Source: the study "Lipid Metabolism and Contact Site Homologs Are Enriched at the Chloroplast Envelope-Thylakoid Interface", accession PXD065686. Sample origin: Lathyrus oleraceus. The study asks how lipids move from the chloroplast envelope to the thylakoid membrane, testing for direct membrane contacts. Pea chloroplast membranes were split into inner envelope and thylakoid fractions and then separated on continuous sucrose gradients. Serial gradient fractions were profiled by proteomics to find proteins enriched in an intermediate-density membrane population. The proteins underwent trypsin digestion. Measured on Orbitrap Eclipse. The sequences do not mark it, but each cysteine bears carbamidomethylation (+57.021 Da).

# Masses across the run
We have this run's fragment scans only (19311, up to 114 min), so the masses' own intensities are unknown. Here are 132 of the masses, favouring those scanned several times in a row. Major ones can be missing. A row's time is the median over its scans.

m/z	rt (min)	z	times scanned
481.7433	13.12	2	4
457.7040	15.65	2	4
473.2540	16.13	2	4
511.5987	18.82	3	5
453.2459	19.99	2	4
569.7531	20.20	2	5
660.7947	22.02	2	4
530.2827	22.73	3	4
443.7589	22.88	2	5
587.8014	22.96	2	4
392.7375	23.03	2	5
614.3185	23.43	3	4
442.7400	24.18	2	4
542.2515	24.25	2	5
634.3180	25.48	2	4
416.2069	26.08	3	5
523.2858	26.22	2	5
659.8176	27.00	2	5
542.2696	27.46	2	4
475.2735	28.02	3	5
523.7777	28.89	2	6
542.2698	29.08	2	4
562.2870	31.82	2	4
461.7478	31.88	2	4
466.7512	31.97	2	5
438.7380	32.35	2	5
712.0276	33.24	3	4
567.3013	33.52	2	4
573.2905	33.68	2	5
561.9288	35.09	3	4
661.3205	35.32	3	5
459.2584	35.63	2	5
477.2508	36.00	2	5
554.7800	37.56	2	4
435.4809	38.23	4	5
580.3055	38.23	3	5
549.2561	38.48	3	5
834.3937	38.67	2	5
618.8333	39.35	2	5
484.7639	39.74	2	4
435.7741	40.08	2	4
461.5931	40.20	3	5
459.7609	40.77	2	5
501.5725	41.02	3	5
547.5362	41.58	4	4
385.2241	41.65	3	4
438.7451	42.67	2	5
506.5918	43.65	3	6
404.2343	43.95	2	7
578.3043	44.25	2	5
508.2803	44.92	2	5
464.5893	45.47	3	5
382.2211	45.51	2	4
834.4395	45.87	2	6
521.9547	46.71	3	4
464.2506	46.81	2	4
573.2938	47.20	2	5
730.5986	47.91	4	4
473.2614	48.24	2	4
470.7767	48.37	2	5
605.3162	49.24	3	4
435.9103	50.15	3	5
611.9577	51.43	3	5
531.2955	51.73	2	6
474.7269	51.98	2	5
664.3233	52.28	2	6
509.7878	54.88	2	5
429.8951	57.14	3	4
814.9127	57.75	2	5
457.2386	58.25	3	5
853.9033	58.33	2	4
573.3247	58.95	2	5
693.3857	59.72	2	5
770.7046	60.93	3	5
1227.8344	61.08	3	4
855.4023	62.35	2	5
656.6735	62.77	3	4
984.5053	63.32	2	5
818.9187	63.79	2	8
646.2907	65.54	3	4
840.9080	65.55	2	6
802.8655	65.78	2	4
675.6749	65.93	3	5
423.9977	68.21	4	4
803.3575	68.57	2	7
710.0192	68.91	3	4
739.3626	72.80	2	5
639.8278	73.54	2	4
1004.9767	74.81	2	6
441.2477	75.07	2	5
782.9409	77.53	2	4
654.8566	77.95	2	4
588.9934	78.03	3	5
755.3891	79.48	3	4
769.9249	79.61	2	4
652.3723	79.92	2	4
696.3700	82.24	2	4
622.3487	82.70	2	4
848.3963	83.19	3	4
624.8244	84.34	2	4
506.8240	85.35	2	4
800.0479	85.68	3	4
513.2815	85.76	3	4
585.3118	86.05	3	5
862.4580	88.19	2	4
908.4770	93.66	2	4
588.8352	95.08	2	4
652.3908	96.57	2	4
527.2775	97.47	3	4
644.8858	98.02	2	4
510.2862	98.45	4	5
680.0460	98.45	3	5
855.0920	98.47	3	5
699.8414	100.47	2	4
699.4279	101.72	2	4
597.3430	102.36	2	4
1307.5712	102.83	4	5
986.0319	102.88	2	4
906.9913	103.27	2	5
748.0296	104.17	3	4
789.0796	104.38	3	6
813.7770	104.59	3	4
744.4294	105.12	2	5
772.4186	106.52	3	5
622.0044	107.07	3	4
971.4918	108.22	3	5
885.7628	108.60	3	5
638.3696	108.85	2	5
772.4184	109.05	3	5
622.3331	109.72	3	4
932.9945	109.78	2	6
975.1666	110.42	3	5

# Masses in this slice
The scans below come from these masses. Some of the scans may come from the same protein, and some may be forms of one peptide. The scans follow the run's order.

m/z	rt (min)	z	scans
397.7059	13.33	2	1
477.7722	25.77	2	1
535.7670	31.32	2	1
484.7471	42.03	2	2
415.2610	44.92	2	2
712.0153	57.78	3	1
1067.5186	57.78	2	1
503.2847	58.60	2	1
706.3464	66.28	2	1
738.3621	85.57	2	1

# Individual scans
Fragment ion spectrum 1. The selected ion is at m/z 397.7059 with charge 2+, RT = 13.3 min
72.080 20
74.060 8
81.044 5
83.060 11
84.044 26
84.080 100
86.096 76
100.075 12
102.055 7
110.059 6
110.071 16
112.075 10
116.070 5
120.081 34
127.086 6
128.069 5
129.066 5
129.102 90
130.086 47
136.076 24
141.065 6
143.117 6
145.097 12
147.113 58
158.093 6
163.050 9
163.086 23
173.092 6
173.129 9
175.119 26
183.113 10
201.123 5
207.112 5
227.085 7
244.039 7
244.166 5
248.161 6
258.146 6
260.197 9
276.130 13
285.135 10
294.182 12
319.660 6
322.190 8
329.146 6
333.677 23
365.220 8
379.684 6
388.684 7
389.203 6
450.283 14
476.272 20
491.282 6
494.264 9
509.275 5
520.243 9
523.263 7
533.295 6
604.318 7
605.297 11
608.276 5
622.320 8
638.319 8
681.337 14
Best hit: ATQEAFK (confidence 95%)
Source protein: Acyl-activating enzyme 1 (KIW84_025464, A0A9D5BDN2)
Peak labels: Imm-T (74.060) | Imm-E-H2O (84.044) | Imm-K-NH3 (84.080) | Imm-E (102.055) | Imm-F (120.081) | y(1)-H2O (129.102) | y(1)-NH3 (130.086) | a(2) (145.097) | y(1) (147.113) | b(2) (173.092) | y(2) (294.182) | internal QEA (329.146) | y(3) (365.220) | y(4) (494.264) | y(5)-H2O (604.318) | y(5)-NH3 (605.297) | y(5) (622.320)

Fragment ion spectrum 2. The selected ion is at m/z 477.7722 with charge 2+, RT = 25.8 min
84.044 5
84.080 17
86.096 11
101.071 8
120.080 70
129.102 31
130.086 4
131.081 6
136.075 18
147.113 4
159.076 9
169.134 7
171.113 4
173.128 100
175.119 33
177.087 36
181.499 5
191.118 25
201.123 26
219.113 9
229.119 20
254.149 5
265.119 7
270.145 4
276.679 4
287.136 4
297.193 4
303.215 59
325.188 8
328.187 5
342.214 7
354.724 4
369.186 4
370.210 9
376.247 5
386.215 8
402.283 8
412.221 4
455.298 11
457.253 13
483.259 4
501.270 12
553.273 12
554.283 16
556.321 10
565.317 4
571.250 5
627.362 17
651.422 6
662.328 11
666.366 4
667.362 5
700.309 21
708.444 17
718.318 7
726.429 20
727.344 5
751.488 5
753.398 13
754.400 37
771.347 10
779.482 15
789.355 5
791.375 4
Best hit: VEVAVAPGGR (confidence 99%)
Source protein: Protein ACTIVITY OF BC1 COMPLEX KINASE 8 (KIW84_052102, A0A9D4WR81)
Peak labels: Imm-E-H2O (84.044) | y(1) (175.119) | a(2) (201.123) | b(2) (229.119) | b(3) (328.187) | y(4)-NH3 (369.186) | y(4) (386.215) | y(5) (457.253) | y(6) (556.321) | y(7) (627.362) | y(8) (726.429)
Probable co-eluting peptide: LKGGVPVGASA (2+), giving y(2) (177.087) | b(5) (455.298) | y(6) (501.270) | b(7) (651.422) | b(8) (708.444) | b(9) (779.482)

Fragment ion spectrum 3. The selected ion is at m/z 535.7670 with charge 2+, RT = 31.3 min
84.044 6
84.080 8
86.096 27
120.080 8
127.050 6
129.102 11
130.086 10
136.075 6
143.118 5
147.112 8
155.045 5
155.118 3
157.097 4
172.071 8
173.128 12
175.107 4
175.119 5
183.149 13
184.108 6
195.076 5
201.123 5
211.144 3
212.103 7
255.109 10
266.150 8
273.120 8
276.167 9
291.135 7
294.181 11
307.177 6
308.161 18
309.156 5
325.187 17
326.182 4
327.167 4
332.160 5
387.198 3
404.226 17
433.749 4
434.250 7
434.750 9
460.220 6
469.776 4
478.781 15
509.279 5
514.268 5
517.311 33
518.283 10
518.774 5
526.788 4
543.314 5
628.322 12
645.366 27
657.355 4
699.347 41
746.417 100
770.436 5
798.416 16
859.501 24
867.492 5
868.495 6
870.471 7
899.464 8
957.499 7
Best hit: GNTVANGYFK (confidence 99%)
Source protein: Acyl-activating enzyme 1 (KIW84_025464, A0A9D5BDN2)
Peak labels: Imm-K-NH3 (84.080) | Imm-F (120.080) | y(1)-H2O (129.102) | y(1)-NH3 (130.086) | Imm-Y (136.075) | y(1) (147.112) | b(2)-NH3 (155.045) | b(2) (172.071) | b(3)-H2O (255.109) | b(3) (273.120) | y(2) (294.181) | y(4) (514.268) | y(6) (699.347) | y(7) (798.416) | y(8) (899.464)

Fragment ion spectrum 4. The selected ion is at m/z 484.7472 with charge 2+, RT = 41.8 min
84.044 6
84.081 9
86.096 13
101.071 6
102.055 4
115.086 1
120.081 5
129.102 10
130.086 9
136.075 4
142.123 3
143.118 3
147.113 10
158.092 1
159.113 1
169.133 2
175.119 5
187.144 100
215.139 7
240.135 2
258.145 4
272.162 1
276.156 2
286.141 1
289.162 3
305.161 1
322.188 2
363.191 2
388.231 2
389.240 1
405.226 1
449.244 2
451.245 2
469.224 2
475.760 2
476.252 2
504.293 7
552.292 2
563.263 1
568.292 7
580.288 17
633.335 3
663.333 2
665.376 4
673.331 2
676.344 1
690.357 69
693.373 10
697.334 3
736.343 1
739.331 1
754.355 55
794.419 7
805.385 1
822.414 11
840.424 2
Best hit: TIGEVM[+15.9949]FR (confidence 99%)
Source protein: Acyl-activating enzyme 1 (KIW84_025464, A0A9D5BDN2)
Peak labels: Imm-E-H2O (84.044) | Imm-L/I (86.096) | Imm-E (102.055) | Imm-F (120.081) | y(1)-NH3 (158.092) | y(1) (175.119) | a(2) (187.144) | b(2) (215.139) | b(3) (272.162) | internal GEV (286.141) | y(2)-NH3 (305.161) | y(2) (322.188) | y(3)-CH4SO (405.226) | y(3) (469.224) | y(4)-CH4SO (504.293) | y(4) (568.292) | y(5)-CH4SO (633.335) | y(6)-CH4SO (690.357) | y(5) (697.334) | y(6)-H2O (736.343) | y(6) (754.355)
Probable co-eluting peptide: RFFELEK (2+), giving y(1) (147.113) | y(2) (276.156) | y(3) (389.240) | b(3) (451.245) | b(4) (580.288) | b(5) (693.373) | b(6) (822.414)

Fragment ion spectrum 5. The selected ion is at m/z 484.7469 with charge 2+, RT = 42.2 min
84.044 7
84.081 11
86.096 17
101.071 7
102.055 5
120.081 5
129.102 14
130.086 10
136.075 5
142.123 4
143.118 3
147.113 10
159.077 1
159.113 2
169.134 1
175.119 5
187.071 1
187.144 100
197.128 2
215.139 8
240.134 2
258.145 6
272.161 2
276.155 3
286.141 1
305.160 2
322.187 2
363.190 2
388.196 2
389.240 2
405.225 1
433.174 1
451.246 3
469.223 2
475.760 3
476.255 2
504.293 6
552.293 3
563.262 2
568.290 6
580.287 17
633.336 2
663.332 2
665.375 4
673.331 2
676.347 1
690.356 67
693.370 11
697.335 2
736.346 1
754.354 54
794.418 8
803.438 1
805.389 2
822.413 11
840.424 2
Same precursor as scan 4 and at about the same time. Recurring here: scan 4's b(2), b(3), y(1), y(2), y(3), y(4), y(5) and y(6).
Best hit: TIGEVM[+15.9949]FR (confidence 99%)
Source protein: Acyl-activating enzyme 1 (KIW84_025464, A0A9D5BDN2)
Peak labels: Imm-E-H2O (84.044) | Imm-L/I (86.096) | Imm-E (102.055) | Imm-F (120.081) | internal GE-CO (159.077) | y(1) (175.119) | internal GE (187.071) | a(2) (187.144) | b(2)-H2O (197.128) | b(2) (215.139) | b(3) (272.161) | internal GEV (286.141) | y(2)-NH3 (305.160) | y(2) (322.187) | y(3)-CH4SO (405.225) | internal GEVM[+15.9949] (433.174) | y(3) (469.223) | y(4)-CH4SO (504.293) | y(4) (568.290) | y(5)-CH4SO (633.336) | y(6)-CH4SO (690.356) | y(5) (697.335) | y(6)-H2O (736.346) | y(6) (754.354) | y(7)-CH4SO (803.438)

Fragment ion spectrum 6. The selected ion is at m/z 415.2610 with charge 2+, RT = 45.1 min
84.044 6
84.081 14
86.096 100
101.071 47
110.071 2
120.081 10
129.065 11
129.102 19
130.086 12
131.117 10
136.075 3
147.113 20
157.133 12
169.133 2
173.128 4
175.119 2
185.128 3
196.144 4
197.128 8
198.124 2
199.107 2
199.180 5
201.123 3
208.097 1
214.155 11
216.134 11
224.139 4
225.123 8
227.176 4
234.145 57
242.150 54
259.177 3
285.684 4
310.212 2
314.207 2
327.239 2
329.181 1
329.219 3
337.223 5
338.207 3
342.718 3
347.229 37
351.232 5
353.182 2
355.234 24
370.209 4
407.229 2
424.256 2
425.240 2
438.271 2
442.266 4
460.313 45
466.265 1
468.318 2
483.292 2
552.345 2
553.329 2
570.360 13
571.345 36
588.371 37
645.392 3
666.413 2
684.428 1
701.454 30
Best hit: GALQILSK (confidence 99%)
Source protein: Acyl-activating enzyme 1 (KIW84_025464, A0A9D5BDN2)
Peak labels: Imm-Q-NH3 (84.044) | Imm-K-NH3 (84.081) | Imm-L/I (86.096) | a(2) (101.071) | b(2) (129.065) | y(1)-H2O (129.102) | y(1)-NH3 (130.086) | y(1) (147.113) | internal AL-CO (157.133) | internal LS-CO (173.128) | internal AL (185.128) | internal IL-CO (199.180) | internal LS (201.123) | a(3) (214.155) | y(2)-H2O (216.134) | b(3)-H2O (224.139) | internal IL (227.176) | y(2) (234.145) | b(3) (242.150) | y(5)-H2O²⁺ (285.684) | internal ILS (314.207) | y(3)-H2O (329.219) | y(6)-NH3²⁺ (342.718) | y(3) (347.229) | y(6)²⁺ (351.232) | b(4)-NH3 (353.182) | internal LQI (355.234) | b(4) (370.209) | internal QILS (442.266) | y(4) (460.313) | b(5)-NH3 (466.265) | internal LQIL (468.318) | b(5) (483.292) | y(5)-H2O (570.360) | y(5)-NH3 (571.345) | y(5) (588.371) | y(6)-NH3 (684.428) | y(6) (701.454)

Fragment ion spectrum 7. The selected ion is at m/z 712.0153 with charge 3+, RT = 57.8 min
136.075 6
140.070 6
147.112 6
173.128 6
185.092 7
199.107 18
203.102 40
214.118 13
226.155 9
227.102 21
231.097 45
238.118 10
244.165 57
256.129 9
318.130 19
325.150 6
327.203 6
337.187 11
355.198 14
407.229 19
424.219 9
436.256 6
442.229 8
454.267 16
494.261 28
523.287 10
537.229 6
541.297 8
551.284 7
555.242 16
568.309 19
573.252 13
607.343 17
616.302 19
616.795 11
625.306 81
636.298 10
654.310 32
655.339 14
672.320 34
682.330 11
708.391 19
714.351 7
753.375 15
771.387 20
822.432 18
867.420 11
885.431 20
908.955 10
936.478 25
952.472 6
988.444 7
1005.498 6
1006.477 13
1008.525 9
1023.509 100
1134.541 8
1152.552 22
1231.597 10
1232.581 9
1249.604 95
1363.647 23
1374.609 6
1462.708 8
Best hit: TESPGTVVNPESNNTISYPK (confidence 99%)
Source protein: SLH domain-containing protein (KIW84_012805, A0A9D5BIE7)
Peak labels: Imm-Y (136.075) | y(1) (147.112) | internal SP (185.092) | internal PE-CO (199.107) | a(2) (203.102) | internal VN (214.118) | y(2)-H2O (226.155) | internal PE (227.102) | b(2) (231.097) | internal PGT-H2O (238.118) | y(2) (244.165) | internal PGT (256.129) | b(3) (318.130) | internal PGTV (355.198) | y(3) (407.229) | internal PGTVV (454.267) | y(4) (494.261) | b(6)-H2O (555.242) | internal PGTVVN (568.309) | b(6) (573.252) | y(5) (607.343) | y(11)-H2O²⁺ (616.302) | y(11)-NH3²⁺ (616.795) | y(11)²⁺ (625.306) | b(7)-H2O (654.310) | b(7) (672.320) | y(12)²⁺ (682.330) | y(6) (708.391) | b(8)-H2O (753.375) | b(8) (771.387) | y(7) (822.432) | b(9)-H2O (867.420) | b(9) (885.431) | y(17)²⁺ (908.955) | y(8) (936.478) | y(18)²⁺ (952.472) | y(9)-H2O (1005.498) | y(9)-NH3 (1006.477) | y(9) (1023.509) | y(10)-H2O (1134.541) | y(10) (1152.552) | y(11)-H2O (1231.597) | y(11)-NH3 (1232.581) | y(11) (1249.604) | y(12) (1363.647) | y(13) (1462.708)

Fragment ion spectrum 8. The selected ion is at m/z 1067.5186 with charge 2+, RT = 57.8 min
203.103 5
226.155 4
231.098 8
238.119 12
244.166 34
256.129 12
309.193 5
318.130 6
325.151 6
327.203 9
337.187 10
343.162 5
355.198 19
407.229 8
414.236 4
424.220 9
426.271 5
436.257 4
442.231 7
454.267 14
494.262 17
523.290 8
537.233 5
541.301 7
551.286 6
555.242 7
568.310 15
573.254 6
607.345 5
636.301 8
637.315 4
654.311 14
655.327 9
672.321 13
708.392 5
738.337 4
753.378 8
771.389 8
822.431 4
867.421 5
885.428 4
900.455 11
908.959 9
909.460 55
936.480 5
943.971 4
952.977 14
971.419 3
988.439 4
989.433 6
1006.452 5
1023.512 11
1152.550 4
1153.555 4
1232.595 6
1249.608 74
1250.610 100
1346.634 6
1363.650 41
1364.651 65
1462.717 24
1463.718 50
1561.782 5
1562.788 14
Same neutral mass as scan 7, in a different charge state and at about the same time. Shared peaks include that scan's y(7), y(8), y(9), y(10), y(11), y(12), y(13) and y(17)²⁺.
Best hit: TESPGTVVNPESNNTISYPK (confidence 99%)
Source protein: SLH domain-containing protein (KIW84_012805, A0A9D5BIE7)
Peak labels: a(2) (203.103) | y(2)-H2O (226.155) | b(2) (231.098) | internal PGT-H2O (238.119) | y(2) (244.166) | internal PGT (256.129) | b(3) (318.130) | internal SPGT (343.162) | internal PGTV (355.198) | y(3) (407.229) | internal TVVN (414.236) | internal PGTVV (454.267) | y(4) (494.262) | b(6)-H2O (555.242) | internal PGTVVN (568.310) | b(6) (573.254) | y(5) (607.345) | b(7)-H2O (654.311) | b(7) (672.321) | y(6) (708.392) | b(8)-H2O (753.378) | b(8) (771.389) | y(7) (822.431) | b(9)-H2O (867.421) | b(9) (885.428) | y(17)²⁺ (908.959) | y(8) (936.480) | y(9) (1023.512) | y(10) (1152.550) | y(10) 13C (1153.555) | y(11) (1249.608) | y(11) 13C (1250.610) | y(12)-NH3 (1346.634) | y(12) (1363.650) | y(12) 13C (1364.651) | y(13) (1462.717) | y(14) (1561.782)

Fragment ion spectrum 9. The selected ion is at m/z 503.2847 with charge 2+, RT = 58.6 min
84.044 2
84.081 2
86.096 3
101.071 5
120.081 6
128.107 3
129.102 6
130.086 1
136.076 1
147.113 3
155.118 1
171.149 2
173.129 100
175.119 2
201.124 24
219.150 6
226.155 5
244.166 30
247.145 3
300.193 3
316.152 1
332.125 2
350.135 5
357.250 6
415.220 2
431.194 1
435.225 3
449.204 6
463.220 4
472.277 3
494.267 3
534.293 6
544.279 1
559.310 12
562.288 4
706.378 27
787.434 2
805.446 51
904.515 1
Best hit: TVVFSDLPK (confidence 99%)
Source protein: Acyl-activating enzyme 1 (KIW84_025464, A0A9D5BDN2)
Peak labels: Imm-K-NH3 (84.081) | Imm-L/I (86.096) | Imm-F (120.081) | y(1)-H2O (129.102) | y(1)-NH3 (130.086) | y(1) (147.113) | a(2) (173.129) | b(2) (201.124) | internal VF-CO (219.150) | y(2)-H2O (226.155) | y(2) (244.166) | internal VF (247.145) | b(3) (300.193) | internal SDL (316.152) | internal FSD-H2O (332.125) | internal FSD (350.135) | y(3) (357.250) | internal VFSD (449.204) | internal FSDL (463.220) | y(4) (472.277) | b(5) (534.293) | y(5) (559.310) | y(6) (706.378) | y(7)-H2O (787.434) | y(7) (805.446) | y(8) (904.515)

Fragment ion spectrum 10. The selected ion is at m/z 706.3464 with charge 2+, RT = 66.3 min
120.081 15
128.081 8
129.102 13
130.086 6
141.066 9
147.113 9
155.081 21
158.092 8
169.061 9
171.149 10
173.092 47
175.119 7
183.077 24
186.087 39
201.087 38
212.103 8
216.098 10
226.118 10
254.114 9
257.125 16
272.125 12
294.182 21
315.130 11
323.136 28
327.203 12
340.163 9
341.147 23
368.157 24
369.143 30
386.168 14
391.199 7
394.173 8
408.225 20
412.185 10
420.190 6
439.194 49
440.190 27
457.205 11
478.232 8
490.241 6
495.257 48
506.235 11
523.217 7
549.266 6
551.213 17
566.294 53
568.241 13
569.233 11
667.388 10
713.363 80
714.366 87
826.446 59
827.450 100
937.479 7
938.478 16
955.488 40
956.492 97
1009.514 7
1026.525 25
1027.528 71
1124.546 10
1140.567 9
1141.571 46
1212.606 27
Best hit: EAANAELFASNFK (confidence 99%)
Source protein: Protein ACTIVITY OF BC1 COMPLEX KINASE 8 (KIW84_052102, A0A9D4WR81)
Peak labels: Imm-F (120.081) | y(1)-H2O (129.102) | y(1)-NH3 (130.086) | y(1) (147.113) | internal AN-CO (158.092) | a(2) (173.092) | b(2)-H2O (183.077) | internal AN (186.087) | b(2) (201.087) | b(3)-H2O (254.114) | internal AAN (257.125) | b(3) (272.125) | y(2) (294.182) | internal NAE (315.130) | b(4)-H2O (368.157) | b(4)-NH3 (369.143) | b(4) (386.168) | y(3)-NH3 (391.199) | y(3) (408.225) | internal FASN (420.190) | b(5)-H2O (439.194) | b(5) (457.205) | y(4)-NH3 (478.232) | y(4) (495.257) | y(5)-NH3 (549.266) | y(5) (566.294) | b(6)-H2O (568.241) | y(6) (713.363) | y(7) (826.446) | y(8)-H2O (937.479) | y(8) (955.488) | y(9) (1026.525) | y(10) (1140.567)

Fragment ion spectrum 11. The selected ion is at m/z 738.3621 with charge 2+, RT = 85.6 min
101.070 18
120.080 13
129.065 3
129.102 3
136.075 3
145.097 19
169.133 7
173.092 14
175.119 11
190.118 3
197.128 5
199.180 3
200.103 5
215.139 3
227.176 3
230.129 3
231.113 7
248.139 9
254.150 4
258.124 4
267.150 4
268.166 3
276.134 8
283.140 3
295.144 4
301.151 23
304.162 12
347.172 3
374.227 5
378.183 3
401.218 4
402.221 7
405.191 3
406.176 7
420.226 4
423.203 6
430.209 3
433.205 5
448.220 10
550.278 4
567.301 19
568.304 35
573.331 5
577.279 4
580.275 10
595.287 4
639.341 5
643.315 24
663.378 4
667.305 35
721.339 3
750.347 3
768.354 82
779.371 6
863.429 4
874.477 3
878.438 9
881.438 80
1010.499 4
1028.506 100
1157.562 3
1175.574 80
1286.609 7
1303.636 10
Best hit: TAQFFLTSFEER (confidence 99%)
Source protein: a variant or close relative of Protein ACTIVITY OF BC1 COMPLEX KINASE 8 (KIW84_052102, A0A9D4WR81)
Peak labels: Imm-Q (101.070) | Imm-F (120.080) | a(2) (145.097) | b(2) (173.092) | y(1) (175.119) | internal LT-H2O (197.128) | internal AQ (200.103) | internal LT (215.139) | internal QF-CO (248.139) | internal FF-CO (267.150) | internal QF (276.134) | b(3)-H2O (283.140) | internal FF (295.144) | b(3) (301.151) | y(2) (304.162) | internal AQF (347.172) | a(4) (420.226) | internal QFF (423.203) | b(4)-H2O (430.209) | y(3) (433.205) | b(4) (448.220) | b(5)-H2O (577.279) | y(4) (580.275) | b(5) (595.287) | y(10)-H2O²⁺ (643.315) | y(5) (667.305) | y(6)-H2O (750.347) | y(6) (768.354) | y(7)-H2O (863.429) | b(8)-H2O (878.438) | y(7) (881.438) | y(8)-H2O (1010.499) | y(8) (1028.506) | y(9)-H2O (1157.562) | y(9) (1175.574) | y(10)-NH3 (1286.609) | y(10) (1303.636)

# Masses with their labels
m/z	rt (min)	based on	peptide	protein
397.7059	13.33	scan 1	ATQEAFK	Acyl-activating enzyme 1 (A0A9D5BDN2)
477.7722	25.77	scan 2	VEVAVAPGGR	Protein ACTIVITY OF BC1 COMPLEX KINASE 8 (A0A9D4WR81)
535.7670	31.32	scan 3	GNTVANGYFK	Acyl-activating enzyme 1 (A0A9D5BDN2)
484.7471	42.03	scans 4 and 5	TIGEVM[+15.9949]FR	Acyl-activating enzyme 1 (A0A9D5BDN2)
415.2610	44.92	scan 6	GALQILSK	Acyl-activating enzyme 1 (A0A9D5BDN2)
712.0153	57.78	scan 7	TESPGTVVNPESNNTISYPK	SLH domain-containing protein (A0A9D5BIE7)
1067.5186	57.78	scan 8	TESPGTVVNPESNNTISYPK	SLH domain-containing protein (A0A9D5BIE7)
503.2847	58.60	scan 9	TVVFSDLPK	Acyl-activating enzyme 1 (A0A9D5BDN2)
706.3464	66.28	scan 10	EAANAELFASNFK	Protein ACTIVITY OF BC1 COMPLEX KINASE 8 (A0A9D4WR81)
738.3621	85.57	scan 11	TAQFFLTSFEER	a variant or close relative of Protein ACTIVITY OF BC1 COMPLEX KINASE 8 (A0A9D4WR81)

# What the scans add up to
- Scans 1, 3, 4, 5, 6 and 9: 5 peptides of Acyl-activating enzyme 1 (KIW84_025464, A0A9D5BDN2). These scans cover residues 129-136, 390-407, 411-417 and 517-525 of its 555 residues.
- Scans 2, 10 and 11: 3 peptides of Protein ACTIVITY OF BC1 COMPLEX KINASE 8 (KIW84_052102, A0A9D4WR81) or of its close relatives.